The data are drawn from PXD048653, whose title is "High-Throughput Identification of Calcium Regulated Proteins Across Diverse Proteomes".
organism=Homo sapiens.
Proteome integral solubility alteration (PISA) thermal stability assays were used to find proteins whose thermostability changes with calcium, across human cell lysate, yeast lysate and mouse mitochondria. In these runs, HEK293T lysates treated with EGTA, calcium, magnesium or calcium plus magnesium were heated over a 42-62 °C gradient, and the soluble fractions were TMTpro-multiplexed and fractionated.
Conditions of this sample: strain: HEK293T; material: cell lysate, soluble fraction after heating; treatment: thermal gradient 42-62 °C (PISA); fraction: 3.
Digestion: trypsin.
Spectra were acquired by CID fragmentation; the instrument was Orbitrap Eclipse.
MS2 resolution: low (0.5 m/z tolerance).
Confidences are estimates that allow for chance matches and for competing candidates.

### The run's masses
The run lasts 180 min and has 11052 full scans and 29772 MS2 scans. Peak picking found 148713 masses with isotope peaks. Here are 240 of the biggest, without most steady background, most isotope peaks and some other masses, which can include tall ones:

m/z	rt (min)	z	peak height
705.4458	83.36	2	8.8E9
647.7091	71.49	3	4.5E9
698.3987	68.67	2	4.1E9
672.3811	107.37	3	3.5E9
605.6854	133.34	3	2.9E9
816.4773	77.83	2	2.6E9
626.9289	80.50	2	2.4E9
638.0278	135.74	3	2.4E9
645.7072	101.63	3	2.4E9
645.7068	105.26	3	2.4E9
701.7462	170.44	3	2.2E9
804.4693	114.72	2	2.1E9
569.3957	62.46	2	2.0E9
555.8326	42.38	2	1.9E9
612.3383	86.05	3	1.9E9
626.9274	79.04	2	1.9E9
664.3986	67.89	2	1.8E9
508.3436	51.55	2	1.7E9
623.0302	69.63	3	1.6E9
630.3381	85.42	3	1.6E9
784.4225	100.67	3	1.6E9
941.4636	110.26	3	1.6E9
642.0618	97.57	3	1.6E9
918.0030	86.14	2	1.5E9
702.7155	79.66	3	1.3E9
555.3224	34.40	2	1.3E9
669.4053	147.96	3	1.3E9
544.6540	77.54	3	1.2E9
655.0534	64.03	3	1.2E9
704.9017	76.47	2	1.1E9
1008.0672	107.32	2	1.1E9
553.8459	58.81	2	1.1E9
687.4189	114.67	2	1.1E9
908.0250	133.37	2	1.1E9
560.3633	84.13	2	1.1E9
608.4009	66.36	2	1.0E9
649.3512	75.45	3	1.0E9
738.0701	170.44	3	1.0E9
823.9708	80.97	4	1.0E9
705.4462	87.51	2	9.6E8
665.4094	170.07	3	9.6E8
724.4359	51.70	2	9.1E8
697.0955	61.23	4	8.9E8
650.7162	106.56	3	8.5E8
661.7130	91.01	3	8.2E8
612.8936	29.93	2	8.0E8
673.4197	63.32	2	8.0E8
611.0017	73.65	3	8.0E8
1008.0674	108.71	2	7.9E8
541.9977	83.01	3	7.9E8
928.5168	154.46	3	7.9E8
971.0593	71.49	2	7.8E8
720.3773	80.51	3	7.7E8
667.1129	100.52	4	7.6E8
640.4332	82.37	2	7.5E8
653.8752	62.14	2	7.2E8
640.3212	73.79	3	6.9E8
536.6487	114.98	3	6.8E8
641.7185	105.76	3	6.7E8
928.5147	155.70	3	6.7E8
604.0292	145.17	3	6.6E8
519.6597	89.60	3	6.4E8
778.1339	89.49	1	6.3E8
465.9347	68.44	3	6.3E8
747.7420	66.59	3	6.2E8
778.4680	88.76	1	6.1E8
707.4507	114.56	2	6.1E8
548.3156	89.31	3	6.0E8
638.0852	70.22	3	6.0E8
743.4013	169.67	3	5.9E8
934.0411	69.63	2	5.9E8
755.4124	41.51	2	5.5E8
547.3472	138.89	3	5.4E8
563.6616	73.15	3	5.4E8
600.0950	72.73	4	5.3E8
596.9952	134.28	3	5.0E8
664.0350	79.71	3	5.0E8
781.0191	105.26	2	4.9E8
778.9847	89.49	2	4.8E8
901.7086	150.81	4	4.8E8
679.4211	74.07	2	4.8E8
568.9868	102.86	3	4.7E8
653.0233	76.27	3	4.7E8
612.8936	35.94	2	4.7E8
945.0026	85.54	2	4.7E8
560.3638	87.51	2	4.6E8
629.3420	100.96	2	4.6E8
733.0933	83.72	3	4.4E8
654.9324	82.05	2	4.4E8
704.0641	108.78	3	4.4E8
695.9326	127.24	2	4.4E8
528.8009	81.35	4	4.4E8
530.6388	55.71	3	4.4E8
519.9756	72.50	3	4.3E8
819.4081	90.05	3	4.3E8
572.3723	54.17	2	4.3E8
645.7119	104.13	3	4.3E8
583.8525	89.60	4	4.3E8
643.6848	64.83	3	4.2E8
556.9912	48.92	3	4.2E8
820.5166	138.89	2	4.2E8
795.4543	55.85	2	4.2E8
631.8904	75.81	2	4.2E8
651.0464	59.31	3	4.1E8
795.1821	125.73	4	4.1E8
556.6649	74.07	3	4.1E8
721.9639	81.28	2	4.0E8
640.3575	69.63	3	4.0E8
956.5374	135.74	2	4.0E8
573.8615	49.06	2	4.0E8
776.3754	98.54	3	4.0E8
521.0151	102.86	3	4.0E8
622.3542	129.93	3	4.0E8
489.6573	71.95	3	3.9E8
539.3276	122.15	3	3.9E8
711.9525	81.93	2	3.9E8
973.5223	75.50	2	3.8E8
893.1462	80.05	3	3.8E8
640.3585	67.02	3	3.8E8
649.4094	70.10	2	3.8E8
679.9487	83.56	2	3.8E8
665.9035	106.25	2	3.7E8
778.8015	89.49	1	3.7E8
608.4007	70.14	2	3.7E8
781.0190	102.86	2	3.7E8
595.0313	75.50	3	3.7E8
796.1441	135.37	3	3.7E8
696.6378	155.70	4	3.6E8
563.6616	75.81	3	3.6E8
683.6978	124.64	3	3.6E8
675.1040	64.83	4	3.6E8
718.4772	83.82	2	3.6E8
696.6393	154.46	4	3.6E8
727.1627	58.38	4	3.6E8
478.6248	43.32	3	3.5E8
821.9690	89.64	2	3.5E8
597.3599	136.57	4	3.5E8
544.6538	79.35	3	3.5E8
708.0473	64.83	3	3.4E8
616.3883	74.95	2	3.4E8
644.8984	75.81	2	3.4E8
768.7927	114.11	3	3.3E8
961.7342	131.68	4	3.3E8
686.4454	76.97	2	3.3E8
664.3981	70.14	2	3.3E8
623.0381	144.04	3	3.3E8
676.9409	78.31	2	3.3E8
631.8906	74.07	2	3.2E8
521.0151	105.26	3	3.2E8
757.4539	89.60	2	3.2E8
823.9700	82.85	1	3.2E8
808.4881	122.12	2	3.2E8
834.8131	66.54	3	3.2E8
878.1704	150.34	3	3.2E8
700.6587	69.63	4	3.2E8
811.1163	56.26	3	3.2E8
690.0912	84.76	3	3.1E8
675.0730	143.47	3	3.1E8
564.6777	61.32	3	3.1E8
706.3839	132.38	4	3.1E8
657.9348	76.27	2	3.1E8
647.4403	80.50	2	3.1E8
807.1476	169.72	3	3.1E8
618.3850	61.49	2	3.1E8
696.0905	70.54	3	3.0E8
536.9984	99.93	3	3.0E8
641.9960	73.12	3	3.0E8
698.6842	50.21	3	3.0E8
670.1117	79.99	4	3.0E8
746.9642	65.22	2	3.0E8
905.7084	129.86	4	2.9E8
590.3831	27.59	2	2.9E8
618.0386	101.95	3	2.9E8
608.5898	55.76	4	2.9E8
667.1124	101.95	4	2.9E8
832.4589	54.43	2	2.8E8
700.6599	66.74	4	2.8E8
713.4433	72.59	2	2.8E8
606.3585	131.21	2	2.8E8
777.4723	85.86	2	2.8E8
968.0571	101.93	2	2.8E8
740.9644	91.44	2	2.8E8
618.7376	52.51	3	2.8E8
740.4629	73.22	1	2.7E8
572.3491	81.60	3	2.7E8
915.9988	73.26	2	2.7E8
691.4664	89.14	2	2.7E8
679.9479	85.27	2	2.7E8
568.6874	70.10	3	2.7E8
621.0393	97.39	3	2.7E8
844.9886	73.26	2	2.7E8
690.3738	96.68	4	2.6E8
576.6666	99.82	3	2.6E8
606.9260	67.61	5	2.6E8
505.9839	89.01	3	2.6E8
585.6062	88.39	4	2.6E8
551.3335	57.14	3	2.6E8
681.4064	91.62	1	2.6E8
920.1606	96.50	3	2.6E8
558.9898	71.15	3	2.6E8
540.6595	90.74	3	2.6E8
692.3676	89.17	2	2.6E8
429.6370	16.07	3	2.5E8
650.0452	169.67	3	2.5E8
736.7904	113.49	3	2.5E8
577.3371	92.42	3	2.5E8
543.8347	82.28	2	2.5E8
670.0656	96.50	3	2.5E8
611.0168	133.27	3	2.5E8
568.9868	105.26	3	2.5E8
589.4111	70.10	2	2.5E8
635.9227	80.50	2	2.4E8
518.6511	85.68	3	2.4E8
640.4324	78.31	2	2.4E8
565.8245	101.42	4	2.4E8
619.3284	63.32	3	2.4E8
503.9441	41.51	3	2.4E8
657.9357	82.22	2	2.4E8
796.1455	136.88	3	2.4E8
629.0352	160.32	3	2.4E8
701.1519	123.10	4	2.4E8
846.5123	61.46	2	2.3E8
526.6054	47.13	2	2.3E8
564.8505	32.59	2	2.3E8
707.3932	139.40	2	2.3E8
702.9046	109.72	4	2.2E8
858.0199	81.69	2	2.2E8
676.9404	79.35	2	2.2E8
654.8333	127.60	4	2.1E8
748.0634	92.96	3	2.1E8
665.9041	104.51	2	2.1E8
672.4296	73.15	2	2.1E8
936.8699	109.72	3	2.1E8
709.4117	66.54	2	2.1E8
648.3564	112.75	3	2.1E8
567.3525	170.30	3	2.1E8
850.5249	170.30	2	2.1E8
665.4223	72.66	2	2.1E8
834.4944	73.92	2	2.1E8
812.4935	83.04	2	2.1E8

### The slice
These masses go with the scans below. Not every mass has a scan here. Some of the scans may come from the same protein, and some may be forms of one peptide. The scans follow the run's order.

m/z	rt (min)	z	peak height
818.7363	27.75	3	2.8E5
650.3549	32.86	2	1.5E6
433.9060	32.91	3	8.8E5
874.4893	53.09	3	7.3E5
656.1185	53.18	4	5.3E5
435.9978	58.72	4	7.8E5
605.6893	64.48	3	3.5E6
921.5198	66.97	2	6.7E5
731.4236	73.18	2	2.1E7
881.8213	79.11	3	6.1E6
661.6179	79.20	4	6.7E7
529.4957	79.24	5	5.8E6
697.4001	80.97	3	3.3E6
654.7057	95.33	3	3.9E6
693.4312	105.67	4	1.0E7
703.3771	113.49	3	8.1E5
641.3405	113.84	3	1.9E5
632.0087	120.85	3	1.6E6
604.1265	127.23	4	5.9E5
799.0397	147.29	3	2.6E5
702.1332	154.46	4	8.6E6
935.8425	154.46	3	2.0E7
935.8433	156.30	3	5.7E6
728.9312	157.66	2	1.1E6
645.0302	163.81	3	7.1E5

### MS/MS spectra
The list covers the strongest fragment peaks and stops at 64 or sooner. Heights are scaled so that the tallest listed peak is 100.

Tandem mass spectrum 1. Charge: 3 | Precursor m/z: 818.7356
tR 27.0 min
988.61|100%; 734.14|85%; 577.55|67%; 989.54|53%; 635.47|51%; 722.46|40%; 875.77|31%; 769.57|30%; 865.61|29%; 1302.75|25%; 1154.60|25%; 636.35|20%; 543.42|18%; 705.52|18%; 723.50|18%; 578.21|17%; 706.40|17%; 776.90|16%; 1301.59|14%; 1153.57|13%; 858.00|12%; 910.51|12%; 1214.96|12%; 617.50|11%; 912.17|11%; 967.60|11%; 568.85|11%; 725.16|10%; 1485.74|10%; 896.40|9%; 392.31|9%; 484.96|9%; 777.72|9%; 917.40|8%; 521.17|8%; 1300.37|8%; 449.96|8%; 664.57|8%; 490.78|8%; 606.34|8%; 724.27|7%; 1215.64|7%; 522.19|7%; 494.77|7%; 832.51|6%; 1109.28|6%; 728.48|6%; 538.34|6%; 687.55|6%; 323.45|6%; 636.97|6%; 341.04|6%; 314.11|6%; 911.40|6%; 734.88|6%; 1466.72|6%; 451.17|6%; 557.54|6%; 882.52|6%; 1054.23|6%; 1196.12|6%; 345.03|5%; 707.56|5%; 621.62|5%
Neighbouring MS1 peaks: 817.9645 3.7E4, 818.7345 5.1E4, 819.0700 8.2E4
Call: (tmtpro)-SEPSPDAPESPSSC(cam)SPSK(tmtpro) (0.99)
Source protein: NHS-like protein 1 (NHSL1, Q5SYE7)
Explained peaks: [(538.34, "y2"), (635.47, "y3"), (722.46, "y4"), (882.52, "y5"), (1153.57, "y8"), (577.55, "y8^2+"), (1466.72, "y11"), (734.14, "y11^2+"), (769.57, "y12^2+"), (875.77, "y14^2+"), (967.60, "y16^2+"), (392.31, "b1"), (521.17, "b2"), (917.40, "b6"), (988.61, "b7"), (543.42, "b8^2+"), (1301.59, "b10"), (1485.74, "b12"), (617.50, "y3-H2O"), (865.61, "y5-NH3"), (725.16, "y11-H2O^2+"), (687.55, "b4-H2O"), (858.00, "b14-H2O^2+"), (705.52, "b4 or y4-NH3"), (636.35, "y3 iso1"), (723.50, "y4 iso1"), (989.54, "b7 iso1")]

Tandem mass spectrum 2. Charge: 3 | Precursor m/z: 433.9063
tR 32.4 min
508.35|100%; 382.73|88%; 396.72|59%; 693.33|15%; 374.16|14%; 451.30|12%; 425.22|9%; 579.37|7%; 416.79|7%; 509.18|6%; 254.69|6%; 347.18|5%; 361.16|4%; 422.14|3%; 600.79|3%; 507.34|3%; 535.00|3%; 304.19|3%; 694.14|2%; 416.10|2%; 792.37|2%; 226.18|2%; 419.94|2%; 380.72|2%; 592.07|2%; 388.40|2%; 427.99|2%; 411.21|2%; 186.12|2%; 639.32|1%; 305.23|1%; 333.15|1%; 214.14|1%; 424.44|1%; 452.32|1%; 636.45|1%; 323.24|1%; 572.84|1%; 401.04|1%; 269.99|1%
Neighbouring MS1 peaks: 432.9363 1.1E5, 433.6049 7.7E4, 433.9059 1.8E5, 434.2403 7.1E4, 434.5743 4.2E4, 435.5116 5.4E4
Call: VNFAM(ox)NVGK(tmtpro) (0.99)
Source protein: Pyruvate kinase PKM (PKM, P14618)
Explained peaks: [(451.30, "y1"), (508.35, "y2"), (254.69, "y2^2+"), (304.19, "y3^2+"), (600.79, "y8^2+"), (361.16, "b3"), (579.37, "b5"), (693.33, "b6"), (347.18, "b6^2+"), (792.37, "b7"), (396.72, "b7^2+"), (425.22, "b8^2+"), (416.10, "b8-H2O^2+"), (452.32, "y1 iso1"), (509.18, "y2 iso1"), (694.14, "b6 iso1")]

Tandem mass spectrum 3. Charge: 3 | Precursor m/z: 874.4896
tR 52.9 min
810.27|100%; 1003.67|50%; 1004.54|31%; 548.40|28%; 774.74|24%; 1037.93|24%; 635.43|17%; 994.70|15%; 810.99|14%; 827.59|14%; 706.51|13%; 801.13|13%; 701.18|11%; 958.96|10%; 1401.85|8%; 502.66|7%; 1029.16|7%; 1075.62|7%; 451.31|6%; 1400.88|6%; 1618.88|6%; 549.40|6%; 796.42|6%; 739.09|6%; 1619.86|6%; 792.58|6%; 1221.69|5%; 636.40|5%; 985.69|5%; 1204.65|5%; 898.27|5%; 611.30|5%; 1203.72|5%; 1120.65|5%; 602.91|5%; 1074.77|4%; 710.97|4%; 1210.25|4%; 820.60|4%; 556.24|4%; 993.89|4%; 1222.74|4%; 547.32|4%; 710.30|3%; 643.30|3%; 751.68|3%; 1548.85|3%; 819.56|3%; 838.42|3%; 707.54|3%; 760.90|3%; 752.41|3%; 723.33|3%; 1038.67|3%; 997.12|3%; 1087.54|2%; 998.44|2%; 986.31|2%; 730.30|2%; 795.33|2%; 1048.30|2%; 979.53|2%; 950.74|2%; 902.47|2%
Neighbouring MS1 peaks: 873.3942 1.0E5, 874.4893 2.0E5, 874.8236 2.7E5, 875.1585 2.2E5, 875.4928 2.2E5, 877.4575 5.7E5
Call: (tmtpro)-NHSPSPPVTPTGAAPSLASPK(tmtpro) (0.99)
Source protein: NHS-like protein 1 (NHSL1, Q5SYE7)
Explained peaks: [(451.31, "y1"), (548.40, "y2"), (635.43, "y3"), (706.51, "y4"), (819.56, "y5"), (1003.67, "y7"), (1074.77, "y8"), (1400.88, "y12"), (701.18, "y12^2+"), (751.68, "y13^2+"), (898.27, "y16^2+"), (643.30, "b3"), (827.59, "b5"), (1120.65, "b8"), (1221.69, "b9"), (739.09, "b12^2+"), (774.74, "b13^2+"), (1618.88, "b14"), (810.27, "b14^2+"), (958.96, "b17^2+"), (1037.93, "b19^2+"), (1203.72, "b9-H2O"), (1204.65, "b9-NH3"), (801.13, "y14^2+ or b14-H2O^2+"), (549.40, "y2 iso1"), (636.40, "y3 iso1"), (707.54, "y4 iso1"), (1004.54, "y7 iso1"), (1222.74, "b9 iso1"), (1619.86, "b14 iso1")]

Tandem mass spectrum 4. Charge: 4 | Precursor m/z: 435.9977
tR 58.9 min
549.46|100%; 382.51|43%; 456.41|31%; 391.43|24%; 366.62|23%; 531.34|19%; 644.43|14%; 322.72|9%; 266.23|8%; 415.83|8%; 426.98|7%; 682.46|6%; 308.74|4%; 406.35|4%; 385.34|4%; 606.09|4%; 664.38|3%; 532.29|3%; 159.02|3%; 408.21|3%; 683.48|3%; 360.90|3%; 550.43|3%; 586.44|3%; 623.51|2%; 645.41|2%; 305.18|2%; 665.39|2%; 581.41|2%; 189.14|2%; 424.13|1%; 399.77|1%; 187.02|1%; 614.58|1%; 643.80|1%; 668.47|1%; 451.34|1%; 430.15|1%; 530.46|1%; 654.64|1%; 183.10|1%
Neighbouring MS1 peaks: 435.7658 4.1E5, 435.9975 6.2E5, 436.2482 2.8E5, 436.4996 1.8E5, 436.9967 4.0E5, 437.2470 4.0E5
Call: (tmtpro)-EPLWIRPDAPSR (0.99)
Source protein: Cystathionine beta-synthase (CBS, P35520)
Explained peaks: [(456.41, "y8^2+"), (549.46, "y9^2+"), (366.62, "y9^3+"), (606.09, "y10^2+"), (531.34, "b2"), (266.23, "b2^2+"), (644.43, "b3"), (322.72, "b3^2+"), (415.83, "b4^2+"), (406.35, "a1"), (159.02, "Imm-W"), (532.29, "b2 iso1"), (645.41, "b3 iso1")]

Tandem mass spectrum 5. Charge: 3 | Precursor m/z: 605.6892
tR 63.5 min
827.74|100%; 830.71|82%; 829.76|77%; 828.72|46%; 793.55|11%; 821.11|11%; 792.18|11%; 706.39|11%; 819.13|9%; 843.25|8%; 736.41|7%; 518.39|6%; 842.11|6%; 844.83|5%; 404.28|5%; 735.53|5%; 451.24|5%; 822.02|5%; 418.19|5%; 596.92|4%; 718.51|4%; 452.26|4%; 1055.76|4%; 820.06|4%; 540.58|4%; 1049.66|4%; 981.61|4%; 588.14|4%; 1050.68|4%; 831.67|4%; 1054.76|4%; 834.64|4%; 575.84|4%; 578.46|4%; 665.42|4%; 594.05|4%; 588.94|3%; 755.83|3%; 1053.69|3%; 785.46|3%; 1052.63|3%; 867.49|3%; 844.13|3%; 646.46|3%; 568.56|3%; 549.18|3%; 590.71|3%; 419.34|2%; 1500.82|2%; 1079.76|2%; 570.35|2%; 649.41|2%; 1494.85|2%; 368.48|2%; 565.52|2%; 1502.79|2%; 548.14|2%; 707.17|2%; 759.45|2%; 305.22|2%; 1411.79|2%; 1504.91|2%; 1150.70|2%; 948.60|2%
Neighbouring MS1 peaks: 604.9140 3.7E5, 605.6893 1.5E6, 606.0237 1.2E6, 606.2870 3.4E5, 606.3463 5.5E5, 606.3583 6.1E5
Call: (tmtpro)-VNFAMNVGK(tmtpro)AR (0.90)
Source protein: Pyruvate kinase PKM (PKM, P14618)
Explained peaks: [(735.53, "y4"), (834.64, "y5"), (948.60, "y6"), (1079.76, "y7"), (1150.70, "y8"), (575.84, "y8^2+"), (649.41, "y9^2+"), (1411.79, "y10"), (706.39, "y10^2+"), (404.28, "b1"), (518.39, "b2"), (665.42, "b3"), (736.41, "b4"), (867.49, "b5"), (981.61, "b6"), (785.46, "b9^2+"), (821.11, "b10^2+")]

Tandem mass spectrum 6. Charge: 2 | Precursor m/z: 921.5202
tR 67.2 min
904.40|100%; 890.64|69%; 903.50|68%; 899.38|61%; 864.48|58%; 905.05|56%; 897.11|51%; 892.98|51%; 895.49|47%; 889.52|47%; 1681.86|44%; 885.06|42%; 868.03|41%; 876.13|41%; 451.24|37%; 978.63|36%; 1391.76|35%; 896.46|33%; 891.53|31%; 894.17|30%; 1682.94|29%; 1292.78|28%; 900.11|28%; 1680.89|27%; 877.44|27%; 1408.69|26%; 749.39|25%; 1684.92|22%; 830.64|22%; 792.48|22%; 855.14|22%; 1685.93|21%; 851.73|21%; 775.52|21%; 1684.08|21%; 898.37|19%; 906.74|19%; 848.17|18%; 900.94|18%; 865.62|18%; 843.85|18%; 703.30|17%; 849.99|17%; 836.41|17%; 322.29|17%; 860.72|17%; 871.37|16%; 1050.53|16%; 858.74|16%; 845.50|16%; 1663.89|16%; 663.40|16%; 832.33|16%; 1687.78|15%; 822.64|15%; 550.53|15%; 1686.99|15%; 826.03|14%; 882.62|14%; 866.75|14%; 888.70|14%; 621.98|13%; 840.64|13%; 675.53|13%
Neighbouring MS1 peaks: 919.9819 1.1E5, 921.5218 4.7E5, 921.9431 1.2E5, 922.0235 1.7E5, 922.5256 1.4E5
Call: (tmtpro)-ETTIDGEELVK(tmtpro) (0.99)
Source protein: Kinesin-like protein KIF11 (KIF11, P52732)
Explained peaks: [(451.24, "y1"), (550.53, "y2"), (663.40, "y3"), (792.48, "y4"), (978.63, "y6"), (1408.69, "y10"), (749.39, "b4"), (864.48, "b5"), (1050.53, "b7"), (1292.78, "b9"), (1391.76, "b10"), (775.52, "y4-NH3"), (903.50, "b6-H2O"), (865.62, "b5 iso1")]

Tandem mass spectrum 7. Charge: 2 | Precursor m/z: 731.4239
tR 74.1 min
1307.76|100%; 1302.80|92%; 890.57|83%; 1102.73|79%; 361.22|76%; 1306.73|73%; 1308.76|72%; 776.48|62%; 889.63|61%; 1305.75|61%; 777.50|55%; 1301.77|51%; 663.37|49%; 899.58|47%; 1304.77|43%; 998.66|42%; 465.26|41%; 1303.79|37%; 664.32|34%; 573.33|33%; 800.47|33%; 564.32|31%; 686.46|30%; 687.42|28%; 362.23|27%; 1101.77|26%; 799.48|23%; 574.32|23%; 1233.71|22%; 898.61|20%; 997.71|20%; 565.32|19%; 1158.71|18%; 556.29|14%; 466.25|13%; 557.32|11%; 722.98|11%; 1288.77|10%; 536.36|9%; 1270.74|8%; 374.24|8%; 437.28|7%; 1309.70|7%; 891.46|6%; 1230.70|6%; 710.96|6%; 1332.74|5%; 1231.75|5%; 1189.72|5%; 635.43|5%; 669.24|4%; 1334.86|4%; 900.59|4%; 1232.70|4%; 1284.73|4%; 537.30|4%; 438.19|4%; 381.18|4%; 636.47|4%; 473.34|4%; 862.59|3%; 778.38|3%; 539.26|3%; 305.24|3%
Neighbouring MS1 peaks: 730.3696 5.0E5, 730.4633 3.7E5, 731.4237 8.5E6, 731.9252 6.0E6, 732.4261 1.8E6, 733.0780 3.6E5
Call: (tmtpro)-C(cam)VVILPDSVR (0.99)
Source protein: Cystathionine beta-synthase (CBS, P35520)
Explained peaks: [(361.22, "y3"), (573.33, "y5"), (686.46, "y6"), (799.48, "y7"), (898.61, "y8"), (997.71, "y9"), (465.26, "b1"), (564.32, "b2"), (663.37, "b3"), (776.48, "b4"), (889.63, "b5"), (1101.77, "b7"), (556.29, "y5-NH3"), (1270.74, "b9-NH3"), (437.28, "a1"), (536.36, "a2"), (635.43, "a3"), (362.23, "y3 iso1"), (466.25, "b1 iso1")]

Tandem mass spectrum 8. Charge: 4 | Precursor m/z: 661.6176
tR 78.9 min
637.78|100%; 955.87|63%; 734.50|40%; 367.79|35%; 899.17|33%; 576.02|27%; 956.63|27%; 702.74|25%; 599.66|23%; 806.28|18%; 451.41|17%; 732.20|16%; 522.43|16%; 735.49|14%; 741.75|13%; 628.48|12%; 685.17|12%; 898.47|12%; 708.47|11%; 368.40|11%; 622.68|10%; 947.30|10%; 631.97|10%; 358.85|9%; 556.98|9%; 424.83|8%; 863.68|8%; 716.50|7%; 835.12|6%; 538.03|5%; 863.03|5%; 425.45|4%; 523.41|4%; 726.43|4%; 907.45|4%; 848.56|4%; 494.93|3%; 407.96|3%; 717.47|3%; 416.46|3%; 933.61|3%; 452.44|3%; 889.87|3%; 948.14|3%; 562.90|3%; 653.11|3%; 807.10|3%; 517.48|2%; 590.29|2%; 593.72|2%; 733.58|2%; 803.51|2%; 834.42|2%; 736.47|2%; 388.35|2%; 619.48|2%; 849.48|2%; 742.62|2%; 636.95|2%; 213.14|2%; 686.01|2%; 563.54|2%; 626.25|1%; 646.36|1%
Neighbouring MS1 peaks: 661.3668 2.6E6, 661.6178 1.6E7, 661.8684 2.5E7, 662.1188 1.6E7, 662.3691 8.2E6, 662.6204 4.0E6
Call: (tmtpro)-NRHEIAVMLLEGGANPDAK(tmtpro) (0.99)
Source protein: 26S proteasome non-ATPase regulatory subunit 10 (PSMD10, O75832)
Explained peaks: [(451.41, "y1"), (522.43, "y2"), (734.50, "y4"), (367.79, "y4^2+"), (848.56, "y5"), (424.83, "y5^2+"), (517.48, "y8^2+"), (562.90, "b7^2+"), (628.48, "b8^2+"), (685.17, "b9^2+"), (741.75, "b10^2+"), (806.28, "b11^2+"), (556.98, "b12^3+"), (863.03, "b13^2+"), (576.02, "b13^3+"), (898.47, "b14^2+"), (599.66, "b14^3+"), (955.87, "b15^2+"), (708.47, "b17^3+"), (716.50, "y4-H2O"), (637.78, "b15^3+ or y3"), (452.44, "y1 iso1"), (523.41, "y2 iso1"), (735.49, "y4 iso1"), (849.48, "y5 iso1")]

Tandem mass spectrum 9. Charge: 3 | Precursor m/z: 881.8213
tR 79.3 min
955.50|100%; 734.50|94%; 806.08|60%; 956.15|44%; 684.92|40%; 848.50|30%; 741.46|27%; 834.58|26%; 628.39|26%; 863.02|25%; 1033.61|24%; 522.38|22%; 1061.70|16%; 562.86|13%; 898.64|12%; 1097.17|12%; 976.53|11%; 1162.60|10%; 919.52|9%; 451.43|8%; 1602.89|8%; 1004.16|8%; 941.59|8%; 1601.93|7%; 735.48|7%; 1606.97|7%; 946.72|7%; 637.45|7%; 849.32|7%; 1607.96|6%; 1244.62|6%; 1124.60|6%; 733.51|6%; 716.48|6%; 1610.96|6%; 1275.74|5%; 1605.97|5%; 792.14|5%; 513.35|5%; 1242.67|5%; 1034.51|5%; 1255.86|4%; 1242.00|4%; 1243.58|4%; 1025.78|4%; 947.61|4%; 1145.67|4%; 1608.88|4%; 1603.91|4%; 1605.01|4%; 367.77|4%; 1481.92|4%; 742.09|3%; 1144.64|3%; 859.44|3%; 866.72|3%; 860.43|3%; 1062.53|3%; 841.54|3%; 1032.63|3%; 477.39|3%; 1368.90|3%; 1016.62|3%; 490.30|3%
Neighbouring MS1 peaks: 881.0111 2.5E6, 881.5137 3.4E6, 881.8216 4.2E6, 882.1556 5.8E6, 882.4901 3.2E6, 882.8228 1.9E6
The same neutral mass as scan 8, at another charge and at about the same time. Shared peaks include scan 8's b13^2+, b14^2+, b15^2+, y1, y2, y4, y4^2+ and y5.
Call: (tmtpro)-NRHEIAVMLLEGGANPDAK(tmtpro) (0.99)
Source protein: 26S proteasome non-ATPase regulatory subunit 10 (PSMD10, O75832)
Explained peaks: [(451.43, "y1"), (522.38, "y2"), (637.45, "y3"), (734.50, "y4"), (367.77, "y4^2+"), (848.50, "y5"), (919.52, "y6"), (976.53, "y7"), (1033.61, "y8"), (1162.60, "y9"), (1275.74, "y10"), (841.54, "b4"), (513.35, "b6^2+"), (1124.60, "b7"), (562.86, "b7^2+"), (1255.86, "b8"), (628.39, "b8^2+"), (1368.90, "b9"), (684.92, "b9^2+"), (1481.92, "b10"), (741.46, "b10^2+"), (1610.96, "b11"), (806.08, "b11^2+"), (834.58, "b12^2+"), (863.02, "b13^2+"), (898.64, "b14^2+"), (955.50, "b15^2+"), (1004.16, "b16^2+"), (1061.70, "b17^2+"), (1097.17, "b18^2+"), (716.48, "y4-H2O"), (1016.62, "y8-NH3"), (1144.64, "y9-H2O"), (735.48, "y4 iso1"), (849.32, "y5 iso1"), (1034.51, "y8 iso1")]

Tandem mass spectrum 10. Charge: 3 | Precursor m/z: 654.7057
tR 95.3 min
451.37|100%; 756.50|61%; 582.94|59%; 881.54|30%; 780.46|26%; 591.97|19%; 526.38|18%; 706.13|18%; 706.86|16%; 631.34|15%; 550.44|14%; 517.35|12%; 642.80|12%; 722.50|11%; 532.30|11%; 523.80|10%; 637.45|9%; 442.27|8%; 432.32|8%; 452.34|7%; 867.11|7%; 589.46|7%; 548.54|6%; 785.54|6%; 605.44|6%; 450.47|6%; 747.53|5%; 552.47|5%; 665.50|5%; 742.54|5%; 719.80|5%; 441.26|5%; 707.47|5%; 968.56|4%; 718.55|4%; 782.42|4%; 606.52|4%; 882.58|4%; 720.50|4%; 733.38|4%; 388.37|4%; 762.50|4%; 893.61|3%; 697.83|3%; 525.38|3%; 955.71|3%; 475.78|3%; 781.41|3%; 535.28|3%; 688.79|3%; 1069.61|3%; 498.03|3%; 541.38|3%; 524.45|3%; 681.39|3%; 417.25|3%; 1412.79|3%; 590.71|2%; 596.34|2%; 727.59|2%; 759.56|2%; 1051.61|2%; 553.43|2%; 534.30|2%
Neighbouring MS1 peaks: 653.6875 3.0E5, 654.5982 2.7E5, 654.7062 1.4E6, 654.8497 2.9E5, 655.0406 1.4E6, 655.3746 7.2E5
Call: (tmtpro)-TQFTVSTLDDVK(tmtpro) (0.99)
Source protein: S phase cyclin A-associated protein in the endoplasmic reticulum (SCAPER, Q9BY12)
Explained peaks: [(451.37, "y1"), (550.44, "y2"), (665.50, "y3"), (780.46, "y4"), (893.61, "y5"), (498.03, "y6^2+"), (541.38, "y7^2+"), (534.30, "b2"), (681.39, "b3"), (782.42, "b4"), (881.54, "b5"), (968.56, "b6"), (1069.61, "b7"), (535.28, "b7^2+"), (591.97, "b8^2+"), (1412.79, "b10"), (706.86, "b10^2+"), (756.50, "b11^2+"), (762.50, "y4-H2O"), (706.13, "y10-H2O^2+"), (517.35, "b2-NH3"), (1051.61, "b7-H2O"), (526.38, "b7-H2O^2+"), (582.94, "b8-H2O^2+"), (532.30, "y7-H2O^2+ or y2-H2O"), (452.34, "y1 iso1"), (781.41, "y4 iso1"), (882.58, "b5 iso1")]

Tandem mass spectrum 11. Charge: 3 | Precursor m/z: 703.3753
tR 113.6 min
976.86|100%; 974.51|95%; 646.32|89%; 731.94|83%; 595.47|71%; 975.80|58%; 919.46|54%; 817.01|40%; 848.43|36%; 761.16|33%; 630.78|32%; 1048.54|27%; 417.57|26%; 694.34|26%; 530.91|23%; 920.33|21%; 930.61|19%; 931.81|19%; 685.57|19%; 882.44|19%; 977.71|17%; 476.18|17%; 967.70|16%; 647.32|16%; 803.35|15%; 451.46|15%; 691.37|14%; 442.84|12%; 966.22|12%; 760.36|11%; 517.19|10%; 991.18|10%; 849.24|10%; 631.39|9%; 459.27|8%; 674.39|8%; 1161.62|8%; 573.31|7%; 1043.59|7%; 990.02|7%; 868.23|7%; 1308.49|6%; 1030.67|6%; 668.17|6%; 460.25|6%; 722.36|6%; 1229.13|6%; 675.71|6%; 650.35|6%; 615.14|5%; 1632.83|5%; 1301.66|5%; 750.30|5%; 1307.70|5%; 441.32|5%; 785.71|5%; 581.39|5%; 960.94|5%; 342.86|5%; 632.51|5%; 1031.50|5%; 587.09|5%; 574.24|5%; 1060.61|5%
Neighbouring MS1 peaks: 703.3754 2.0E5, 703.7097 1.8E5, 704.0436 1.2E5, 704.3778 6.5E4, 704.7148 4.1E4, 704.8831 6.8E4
Call: (tmtpro)-RFD(-h2o)EILEASDGIMVAR (0.65) / (tmtpro)-RFDE(-h2o)ILEASDGIMVAR (0.25)
These differ only in where the modification sits.
Source protein: Pyruvate kinase PKM (PKM, P14618)
Explained peaks (best match): [(476.18, "y4"), (646.32, "y6"), (848.43, "y8"), (919.46, "y9"), (1048.54, "y10"), (581.39, "y11^2+"), (417.57, "b4^2+"), (1060.61, "b6"), (530.91, "b6^2+"), (595.47, "b7^2+"), (630.78, "b8^2+"), (674.39, "b9^2+"), (731.94, "b10^2+"), (760.36, "b11^2+"), (1632.83, "b12"), (817.01, "b12^2+"), (882.44, "b13^2+"), (967.70, "b15^2+"), (459.27, "y4-NH3"), (1043.59, "b6-NH3"), (647.32, "y6 iso1"), (849.24, "y8 iso1"), (920.33, "y9 iso1")]

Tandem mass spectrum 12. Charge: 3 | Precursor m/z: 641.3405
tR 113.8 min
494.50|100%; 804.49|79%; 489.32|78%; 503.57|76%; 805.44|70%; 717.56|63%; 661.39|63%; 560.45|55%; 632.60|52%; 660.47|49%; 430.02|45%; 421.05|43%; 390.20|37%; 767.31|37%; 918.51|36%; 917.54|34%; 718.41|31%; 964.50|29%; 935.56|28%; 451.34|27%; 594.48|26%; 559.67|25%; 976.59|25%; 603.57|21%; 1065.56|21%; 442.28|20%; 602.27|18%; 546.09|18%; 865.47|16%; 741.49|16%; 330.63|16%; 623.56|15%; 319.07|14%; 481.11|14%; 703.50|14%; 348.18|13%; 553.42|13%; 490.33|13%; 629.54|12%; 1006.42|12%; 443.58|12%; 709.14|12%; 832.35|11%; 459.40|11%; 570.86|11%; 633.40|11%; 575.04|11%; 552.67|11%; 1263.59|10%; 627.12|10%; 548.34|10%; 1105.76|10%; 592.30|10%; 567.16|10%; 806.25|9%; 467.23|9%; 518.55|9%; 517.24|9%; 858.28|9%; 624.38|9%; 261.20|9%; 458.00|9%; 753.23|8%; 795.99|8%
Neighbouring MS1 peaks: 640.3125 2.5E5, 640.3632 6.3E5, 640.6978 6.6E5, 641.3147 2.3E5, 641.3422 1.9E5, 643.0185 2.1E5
Call: (tmtpro)-HW(diox)PTFISDIVGASR (0.85)
Source protein: Exportin-1 (XPO1, O14980)
Explained peaks: [(390.20, "y4"), (489.32, "y5"), (602.27, "y6"), (804.49, "y8"), (917.54, "y9"), (459.40, "y9^2+"), (442.28, "b1"), (660.47, "b2"), (330.63, "b2^2+"), (430.02, "b4^2+"), (503.57, "b5^2+"), (603.57, "b7^2+"), (767.31, "b10^2+"), (594.48, "b7-H2O^2+"), (865.47, "b13-H2O^2+"), (717.56, "b9^2+ or y7"), (490.33, "y5 iso1")]

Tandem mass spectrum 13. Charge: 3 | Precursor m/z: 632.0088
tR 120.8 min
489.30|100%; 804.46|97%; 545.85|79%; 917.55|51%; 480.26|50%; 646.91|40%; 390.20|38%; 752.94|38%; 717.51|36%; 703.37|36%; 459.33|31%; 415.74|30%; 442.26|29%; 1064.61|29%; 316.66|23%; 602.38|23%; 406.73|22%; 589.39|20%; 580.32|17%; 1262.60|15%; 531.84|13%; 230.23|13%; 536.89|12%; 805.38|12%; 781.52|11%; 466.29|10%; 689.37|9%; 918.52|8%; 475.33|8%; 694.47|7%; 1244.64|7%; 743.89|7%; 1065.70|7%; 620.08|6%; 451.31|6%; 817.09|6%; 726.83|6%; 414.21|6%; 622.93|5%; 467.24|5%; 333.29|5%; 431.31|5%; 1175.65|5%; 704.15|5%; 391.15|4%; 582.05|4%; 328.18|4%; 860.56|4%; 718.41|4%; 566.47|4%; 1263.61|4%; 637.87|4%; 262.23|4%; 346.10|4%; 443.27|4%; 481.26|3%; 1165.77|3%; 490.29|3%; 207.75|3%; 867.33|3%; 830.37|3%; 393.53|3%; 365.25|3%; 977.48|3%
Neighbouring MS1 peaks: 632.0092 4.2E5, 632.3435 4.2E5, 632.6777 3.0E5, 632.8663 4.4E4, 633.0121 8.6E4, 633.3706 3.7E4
Relative to scan 12, the neutral mass is about 28.00 Da lighter. Recurring here: scan 12's b1, y4, y5, y6, y8, y9 and y9^2+. Shifted by that mass, divided by the ion's charge: that scan's b2^2+ to 316.66, b4^2+ to 415.74, b7^2+ to 589.39, b10^2+ to 752.94.
Call: (tmtpro)-HW(kyn)PTFISDIVGASR (0.90)
Source protein: Exportin-1 (XPO1, O14980)
Explained peaks: [(262.23, "y2"), (333.29, "y3"), (390.20, "y4"), (489.30, "y5"), (602.38, "y6"), (717.51, "y7"), (804.46, "y8"), (917.55, "y9"), (459.33, "y9^2+"), (1064.61, "y10"), (1165.77, "y11"), (1262.60, "y12"), (726.83, "y13^2+"), (442.26, "b1"), (316.66, "b2^2+"), (365.25, "b3^2+"), (830.37, "b4"), (415.74, "b4^2+"), (977.48, "b5"), (545.85, "b6^2+"), (589.39, "b7^2+"), (646.91, "b8^2+"), (703.37, "b9^2+"), (752.94, "b10^2+"), (781.52, "b11^2+"), (817.09, "b12^2+"), (860.56, "b13^2+"), (1244.64, "y12-H2O"), (622.93, "y12-H2O^2+"), (406.73, "b4-H2O^2+"), (536.89, "b6-H2O^2+"), (580.32, "b7-H2O^2+"), (637.87, "b8-H2O^2+"), (694.47, "b9-H2O^2+"), (743.89, "b10-H2O^2+"), (414.21, "a1"), (391.15, "y4 iso1"), (443.27, "b1 iso1"), (490.29, "y5 iso1"), (718.41, "y7 iso1"), (805.38, "y8 iso1"), (918.52, "y9 iso1"), (1065.70, "y10 iso1"), (1263.61, "y12 iso1")]

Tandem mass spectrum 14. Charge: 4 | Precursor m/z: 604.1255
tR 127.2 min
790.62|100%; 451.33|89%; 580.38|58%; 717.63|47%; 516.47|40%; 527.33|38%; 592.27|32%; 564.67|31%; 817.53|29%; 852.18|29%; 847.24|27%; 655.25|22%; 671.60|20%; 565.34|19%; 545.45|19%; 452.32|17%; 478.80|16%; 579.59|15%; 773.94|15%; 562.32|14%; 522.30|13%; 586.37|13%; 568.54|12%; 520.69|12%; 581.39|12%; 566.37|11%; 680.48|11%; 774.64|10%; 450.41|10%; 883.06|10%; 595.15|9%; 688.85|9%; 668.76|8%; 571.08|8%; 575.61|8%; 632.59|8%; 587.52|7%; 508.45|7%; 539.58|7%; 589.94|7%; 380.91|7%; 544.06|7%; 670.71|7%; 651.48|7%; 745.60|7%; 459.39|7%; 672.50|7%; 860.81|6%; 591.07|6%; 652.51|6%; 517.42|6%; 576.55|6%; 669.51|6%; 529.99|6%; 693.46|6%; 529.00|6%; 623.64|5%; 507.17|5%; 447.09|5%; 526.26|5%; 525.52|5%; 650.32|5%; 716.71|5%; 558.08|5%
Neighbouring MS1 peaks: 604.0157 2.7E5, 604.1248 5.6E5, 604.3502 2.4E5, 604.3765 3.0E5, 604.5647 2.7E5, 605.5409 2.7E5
Call: (tmtpro)-AK(tmtpro)VENLLGISSLEK(tmtpro) (0.99)
Source protein: Hexosaminidase D (HEXD, Q8WVB3)
Explained peaks: [(451.33, "y1"), (580.38, "y2"), (693.46, "y3"), (688.85, "b7^2+"), (717.63, "b8^2+"), (773.94, "b9^2+"), (817.53, "b10^2+"), (562.32, "y2-H2O"), (790.62, "b2-H2O"), (852.18, "b11-H2O^2+"), (452.32, "y1 iso1"), (581.39, "y2 iso1")]

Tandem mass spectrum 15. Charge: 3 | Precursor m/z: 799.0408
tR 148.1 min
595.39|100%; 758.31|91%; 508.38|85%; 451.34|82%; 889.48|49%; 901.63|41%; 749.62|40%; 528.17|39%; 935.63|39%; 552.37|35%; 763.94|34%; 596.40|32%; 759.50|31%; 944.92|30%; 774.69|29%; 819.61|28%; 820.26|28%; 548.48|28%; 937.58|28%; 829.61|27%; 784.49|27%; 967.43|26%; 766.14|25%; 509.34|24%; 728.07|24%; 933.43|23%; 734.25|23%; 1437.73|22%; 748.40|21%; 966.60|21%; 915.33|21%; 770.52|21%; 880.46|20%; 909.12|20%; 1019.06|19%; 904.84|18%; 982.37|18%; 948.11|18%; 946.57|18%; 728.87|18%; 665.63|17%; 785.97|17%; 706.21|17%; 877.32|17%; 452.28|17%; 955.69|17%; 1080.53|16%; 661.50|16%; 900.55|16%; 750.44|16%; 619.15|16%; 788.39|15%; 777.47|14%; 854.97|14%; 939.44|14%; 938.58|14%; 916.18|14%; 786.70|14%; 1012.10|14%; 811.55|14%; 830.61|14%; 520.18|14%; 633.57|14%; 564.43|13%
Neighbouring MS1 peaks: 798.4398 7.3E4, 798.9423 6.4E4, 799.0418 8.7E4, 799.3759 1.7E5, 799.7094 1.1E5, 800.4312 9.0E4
Call: (ac)-MEGC(cam)VSNLM(ox)VC(cam)NLAYSGK(tmtpro) (0.99)
Source protein: 26S proteasome non-ATPase regulatory subunit 10 (PSMD10, O75832)
Explained peaks: [(451.34, "y1"), (508.38, "y2"), (595.39, "y3"), (758.31, "y4"), (829.61, "y5"), (788.39, "y11^2+"), (520.18, "b4"), (619.15, "b5"), (706.21, "b6"), (820.26, "b7"), (933.43, "b8"), (1080.53, "b9"), (819.61, "b14^2+"), (661.50, "b11-H2O^2+"), (935.63, "b16-H2O^2+"), (452.28, "y1 iso1"), (509.34, "y2 iso1"), (596.40, "y3 iso1"), (759.50, "y4 iso1"), (830.61, "y5 iso1")]

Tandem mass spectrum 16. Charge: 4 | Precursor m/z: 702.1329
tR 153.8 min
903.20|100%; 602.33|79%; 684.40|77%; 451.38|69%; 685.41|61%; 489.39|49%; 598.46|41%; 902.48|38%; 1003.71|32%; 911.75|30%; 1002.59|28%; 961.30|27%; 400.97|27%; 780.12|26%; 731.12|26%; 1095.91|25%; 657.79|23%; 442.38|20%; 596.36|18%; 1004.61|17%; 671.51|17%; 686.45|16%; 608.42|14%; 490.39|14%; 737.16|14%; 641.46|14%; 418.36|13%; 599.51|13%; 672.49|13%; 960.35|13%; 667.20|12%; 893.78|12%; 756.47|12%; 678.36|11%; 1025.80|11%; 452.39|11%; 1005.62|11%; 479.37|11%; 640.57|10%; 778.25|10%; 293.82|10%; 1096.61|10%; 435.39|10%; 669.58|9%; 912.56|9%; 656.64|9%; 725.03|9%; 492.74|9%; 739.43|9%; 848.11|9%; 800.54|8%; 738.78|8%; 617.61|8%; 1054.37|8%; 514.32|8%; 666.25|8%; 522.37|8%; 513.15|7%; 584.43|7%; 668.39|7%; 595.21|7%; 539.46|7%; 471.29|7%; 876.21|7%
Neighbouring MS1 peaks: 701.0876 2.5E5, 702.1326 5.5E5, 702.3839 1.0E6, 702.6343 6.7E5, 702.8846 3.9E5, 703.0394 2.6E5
Call: (tmtpro)-LAPITSDPTEATAVGAVEASFK(tmtpro) with a sodium ion in place of a proton (+21.982 Da) (unlocalised) (0.90)
Source protein: Pyruvate kinase PKM (PKM, P14618)
Explained peaks: [(451.38, "y1"), (598.46, "y2"), (756.47, "y4"), (902.48, "y15^2+"), (1003.71, "y17^2+"), (1054.37, "y18^2+"), (418.36, "b1"), (489.39, "b2"), (800.54, "b5"), (1002.59, "b7"), (876.21, "b15^2+"), (911.75, "b16^2+"), (961.30, "b17^2+"), (1025.80, "b18^2+"), (739.43, "y4-NH3"), (471.29, "b2-H2O"), (671.51, "a4"), (452.39, "y1 iso1"), (490.39, "b2 iso1"), (599.51, "y2 iso1")]

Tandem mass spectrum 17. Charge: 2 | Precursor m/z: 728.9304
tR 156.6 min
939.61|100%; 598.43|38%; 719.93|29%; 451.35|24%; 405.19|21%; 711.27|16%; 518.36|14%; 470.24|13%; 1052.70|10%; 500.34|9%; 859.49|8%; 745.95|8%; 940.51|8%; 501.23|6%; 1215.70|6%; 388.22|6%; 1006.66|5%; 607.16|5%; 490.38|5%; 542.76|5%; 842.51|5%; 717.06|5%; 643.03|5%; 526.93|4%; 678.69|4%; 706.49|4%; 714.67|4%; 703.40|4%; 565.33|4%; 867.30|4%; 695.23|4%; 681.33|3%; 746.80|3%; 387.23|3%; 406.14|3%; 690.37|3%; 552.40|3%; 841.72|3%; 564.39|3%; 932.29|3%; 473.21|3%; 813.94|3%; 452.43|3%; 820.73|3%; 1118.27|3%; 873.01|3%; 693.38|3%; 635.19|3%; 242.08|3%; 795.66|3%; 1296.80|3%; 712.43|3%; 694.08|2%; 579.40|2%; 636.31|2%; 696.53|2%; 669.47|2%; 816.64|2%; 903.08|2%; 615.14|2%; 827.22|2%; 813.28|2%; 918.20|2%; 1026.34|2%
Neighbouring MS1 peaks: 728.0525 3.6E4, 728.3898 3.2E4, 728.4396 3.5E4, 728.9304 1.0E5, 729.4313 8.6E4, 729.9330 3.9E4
Call: QLYLPMLFK(tmtpro) (0.99)
Source protein: Exportin-1 (XPO1, O14980)
Explained peaks: [(451.35, "y1"), (598.43, "y2"), (939.61, "y5"), (470.24, "y5^2+"), (1052.70, "y6"), (526.93, "y6^2+"), (1215.70, "y7"), (242.08, "b2"), (405.19, "b3"), (518.36, "b4"), (859.49, "b7"), (1006.66, "b8"), (387.23, "b3-H2O"), (388.22, "b3-NH3"), (500.34, "b4-H2O"), (719.93, "p-H2O^2+"), (406.14, "b3 iso1"), (452.43, "y1 iso1"), (940.51, "y5 iso1")]

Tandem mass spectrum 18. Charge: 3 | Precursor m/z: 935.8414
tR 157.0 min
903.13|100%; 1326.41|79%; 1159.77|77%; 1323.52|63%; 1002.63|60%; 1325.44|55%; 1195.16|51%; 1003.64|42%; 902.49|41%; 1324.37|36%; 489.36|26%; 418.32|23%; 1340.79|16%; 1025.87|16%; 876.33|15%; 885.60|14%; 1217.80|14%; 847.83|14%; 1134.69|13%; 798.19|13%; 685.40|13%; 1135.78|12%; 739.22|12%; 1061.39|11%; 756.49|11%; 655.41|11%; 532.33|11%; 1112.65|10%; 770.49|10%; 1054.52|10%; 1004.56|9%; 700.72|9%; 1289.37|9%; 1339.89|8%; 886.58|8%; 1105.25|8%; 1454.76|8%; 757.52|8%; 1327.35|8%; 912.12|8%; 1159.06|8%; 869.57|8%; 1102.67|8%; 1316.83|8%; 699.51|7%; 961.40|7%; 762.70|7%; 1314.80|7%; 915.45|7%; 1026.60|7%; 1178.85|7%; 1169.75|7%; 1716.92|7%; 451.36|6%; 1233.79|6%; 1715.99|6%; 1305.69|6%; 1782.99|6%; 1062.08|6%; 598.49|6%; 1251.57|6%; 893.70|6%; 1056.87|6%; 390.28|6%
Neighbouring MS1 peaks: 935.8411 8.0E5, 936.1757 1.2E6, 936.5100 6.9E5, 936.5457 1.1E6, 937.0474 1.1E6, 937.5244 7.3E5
Same neutral mass as scan 16, at another charge, but 3 min later. Recurring here: scan 16's b7, b15^2+, b18^2+, y1, y2, y4, y15^2+ and y18^2+.
Call: (tmtpro)-LAPITSDPTEATAVGAVEASFK(tmtpro) with a sodium ion in place of a proton (+21.982 Da); the site is not settled (0.90)
Source protein: Pyruvate kinase PKM (PKM, P14618)
Explained peaks: [(451.36, "y1"), (598.49, "y2"), (685.40, "y3"), (756.49, "y4"), (885.60, "y5"), (1112.65, "y8"), (1454.76, "y12"), (902.49, "y15^2+"), (1054.52, "y18^2+"), (1159.06, "y20^2+"), (418.32, "b1"), (489.36, "b2"), (699.51, "b4"), (1002.63, "b7"), (762.70, "b12^2+"), (798.19, "b13^2+"), (847.83, "b14^2+"), (876.33, "b15^2+"), (1025.87, "b18^2+"), (1061.39, "b19^2+"), (893.70, "y15-H2O^2+"), (869.57, "b6-H2O"), (390.28, "a1"), (886.58, "y5 iso1")]

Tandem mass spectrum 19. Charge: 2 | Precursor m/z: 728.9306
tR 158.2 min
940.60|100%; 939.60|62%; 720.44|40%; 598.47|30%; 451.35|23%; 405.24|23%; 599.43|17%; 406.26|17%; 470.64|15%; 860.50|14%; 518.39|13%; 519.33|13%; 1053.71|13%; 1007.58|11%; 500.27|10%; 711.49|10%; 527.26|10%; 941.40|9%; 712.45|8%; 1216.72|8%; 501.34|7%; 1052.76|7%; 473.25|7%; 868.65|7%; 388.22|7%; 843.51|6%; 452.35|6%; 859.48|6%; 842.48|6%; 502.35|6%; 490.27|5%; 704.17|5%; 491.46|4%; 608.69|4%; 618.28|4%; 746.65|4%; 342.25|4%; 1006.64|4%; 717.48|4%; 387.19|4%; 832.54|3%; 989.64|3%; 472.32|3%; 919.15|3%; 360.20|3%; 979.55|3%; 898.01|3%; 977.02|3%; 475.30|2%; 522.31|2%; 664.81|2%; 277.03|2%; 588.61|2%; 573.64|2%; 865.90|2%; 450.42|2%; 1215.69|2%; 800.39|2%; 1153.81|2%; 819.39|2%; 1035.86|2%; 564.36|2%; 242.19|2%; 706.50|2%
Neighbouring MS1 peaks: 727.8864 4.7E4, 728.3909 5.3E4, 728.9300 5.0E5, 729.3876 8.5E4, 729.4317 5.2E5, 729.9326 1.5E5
Same precursor as scan 17, but 2 min later. Recurring here: that scan's b8, y1, y2, y5, y5^2+, y6, y6^2+ and y7.
Call: QLYLPMLFK(tmtpro) (0.99)
Source protein: Exportin-1 (XPO1, O14980)
Explained peaks: [(451.35, "y1"), (598.47, "y2"), (711.49, "y3"), (939.60, "y5"), (470.64, "y5^2+"), (1052.76, "y6"), (527.26, "y6^2+"), (1215.69, "y7"), (242.19, "b2"), (405.24, "b3"), (518.39, "b4"), (859.48, "b7"), (1006.64, "b8"), (387.19, "b3-H2O"), (388.22, "b3-NH3"), (500.27, "b4-H2O"), (989.64, "b8-NH3"), (452.35, "y1 iso1")]

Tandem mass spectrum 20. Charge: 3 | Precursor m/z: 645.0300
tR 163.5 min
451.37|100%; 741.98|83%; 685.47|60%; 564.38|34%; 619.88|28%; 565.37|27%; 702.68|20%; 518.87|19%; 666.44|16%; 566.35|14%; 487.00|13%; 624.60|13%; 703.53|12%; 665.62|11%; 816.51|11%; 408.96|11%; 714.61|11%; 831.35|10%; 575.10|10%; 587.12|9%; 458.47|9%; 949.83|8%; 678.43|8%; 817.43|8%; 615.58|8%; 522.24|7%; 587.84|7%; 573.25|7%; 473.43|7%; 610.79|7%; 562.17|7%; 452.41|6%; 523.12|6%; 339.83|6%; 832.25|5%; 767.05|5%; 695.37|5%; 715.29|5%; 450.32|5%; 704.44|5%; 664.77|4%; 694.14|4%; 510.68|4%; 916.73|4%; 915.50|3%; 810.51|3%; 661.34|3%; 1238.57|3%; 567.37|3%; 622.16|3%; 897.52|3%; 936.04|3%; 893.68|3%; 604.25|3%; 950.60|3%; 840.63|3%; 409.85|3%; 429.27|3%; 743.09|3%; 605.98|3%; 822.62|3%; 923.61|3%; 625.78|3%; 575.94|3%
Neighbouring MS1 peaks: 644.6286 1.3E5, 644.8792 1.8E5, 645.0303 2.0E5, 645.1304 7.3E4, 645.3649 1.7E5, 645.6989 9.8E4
Call: (tmtpro)-ITFPC(cam)ISDMIK(tmtpro) (0.99)
Source protein: Tyrosine-protein kinase Lyn (LYN, P07948)
Explained peaks: [(451.37, "y1"), (564.38, "y2"), (695.37, "y3"), (810.51, "y4"), (897.52, "y5"), (666.44, "b3"), (923.61, "b5"), (518.87, "b6^2+"), (1238.57, "b8"), (619.88, "b8^2+"), (685.47, "b9^2+"), (741.98, "b10^2+"), (678.43, "y3-NH3"), (452.41, "y1 iso1")]

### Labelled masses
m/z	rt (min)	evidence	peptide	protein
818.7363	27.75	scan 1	(tmtpro)-SEPSPDAPESPSSC(cam)SPSK(tmtpro)	NHSL1
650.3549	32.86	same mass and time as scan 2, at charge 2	VNFAM(ox)NVGK(tmtpro)	PKM
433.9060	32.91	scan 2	VNFAM(ox)NVGK(tmtpro)	PKM
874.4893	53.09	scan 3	(tmtpro)-NHSPSPPVTPTGAAPSLASPK(tmtpro)	NHSL1
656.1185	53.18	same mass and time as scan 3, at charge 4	(tmtpro)-NHSPSPPVTPTGAAPSLASPK(tmtpro)	NHSL1
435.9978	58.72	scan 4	(tmtpro)-EPLWIRPDAPSR	CBS
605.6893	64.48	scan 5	(tmtpro)-VNFAMNVGK(tmtpro)AR	PKM
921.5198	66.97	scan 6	(tmtpro)-ETTIDGEELVK(tmtpro)	KIF11
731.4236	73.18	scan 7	(tmtpro)-C(cam)VVILPDSVR	CBS
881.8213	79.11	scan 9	(tmtpro)-NRHEIAVMLLEGGANPDAK(tmtpro)	PSMD10
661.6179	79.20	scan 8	(tmtpro)-NRHEIAVMLLEGGANPDAK(tmtpro)	PSMD10
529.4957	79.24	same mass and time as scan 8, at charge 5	(tmtpro)-NRHEIAVMLLEGGANPDAK(tmtpro)	PSMD10
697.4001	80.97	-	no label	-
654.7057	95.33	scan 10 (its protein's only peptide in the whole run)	(tmtpro)-TQFTVSTLDDVK(tmtpro)	SCAPER (rests on one peptide)
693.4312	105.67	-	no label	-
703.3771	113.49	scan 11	(tmtpro)-RFD(-h2o)EILEASDGIMVAR (site uncertain)	PKM
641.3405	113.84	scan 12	(tmtpro)-HW(diox)PTFISDIVGASR	XPO1
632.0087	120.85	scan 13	(tmtpro)-HW(kyn)PTFISDIVGASR	XPO1
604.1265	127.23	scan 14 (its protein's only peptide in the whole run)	(tmtpro)-AK(tmtpro)VENLLGISSLEK(tmtpro)	HEXD (rests on one peptide)
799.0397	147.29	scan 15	(ac)-MEGC(cam)VSNLM(ox)VC(cam)NLAYSGK(tmtpro)	PSMD10
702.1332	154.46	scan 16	(tmtpro)-LAPITSDPTEATAVGAVEASFK(tmtpro), carrying a sodium ion in place of a proton (+21.982 Da) at an undetermined site	PKM
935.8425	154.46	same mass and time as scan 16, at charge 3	(tmtpro)-LAPITSDPTEATAVGAVEASFK(tmtpro) plus a sodium ion in place of a proton (+21.982 Da), site not determined	PKM
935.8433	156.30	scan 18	(tmtpro)-LAPITSDPTEATAVGAVEASFK(tmtpro) + a sodium ion in place of a proton (+21.982 Da) (site open)	PKM
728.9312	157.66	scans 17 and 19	QLYLPMLFK(tmtpro)	XPO1
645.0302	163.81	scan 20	(tmtpro)-ITFPC(cam)ISDMIK(tmtpro)	LYN

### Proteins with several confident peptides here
- Scans 1 and 3: 2 peptides of NHS-like protein 1 (NHSL1, Q5SYE7). These scans cover residues 1384-1404 and 1458-1475 of its 1610 residues.
- Scans 2, 5, 11, 16 and 18: 4 peptides of Pyruvate kinase PKM (PKM, P14618). These scans cover residues 279-294, 401-422 and 490-500 of its 531 residues.
- Scans 4 and 7: 2 peptides of Cystathionine beta-synthase (CBS, P35520). These scans cover residues 40-51 and 370-379 of its 551 residues.
- Scans 8, 9 and 15: 2 peptides of 26S proteasome non-ATPase regulatory subunit 10 (PSMD10, O75832). These scans cover residues 1-18 and 117-135 of its 226 residues.
- Scans 12, 13, 17 and 19: 2 peptides of Exportin-1 (XPO1, O14980). These scans cover residues 145-158 and 407-415 of its 1071 residues.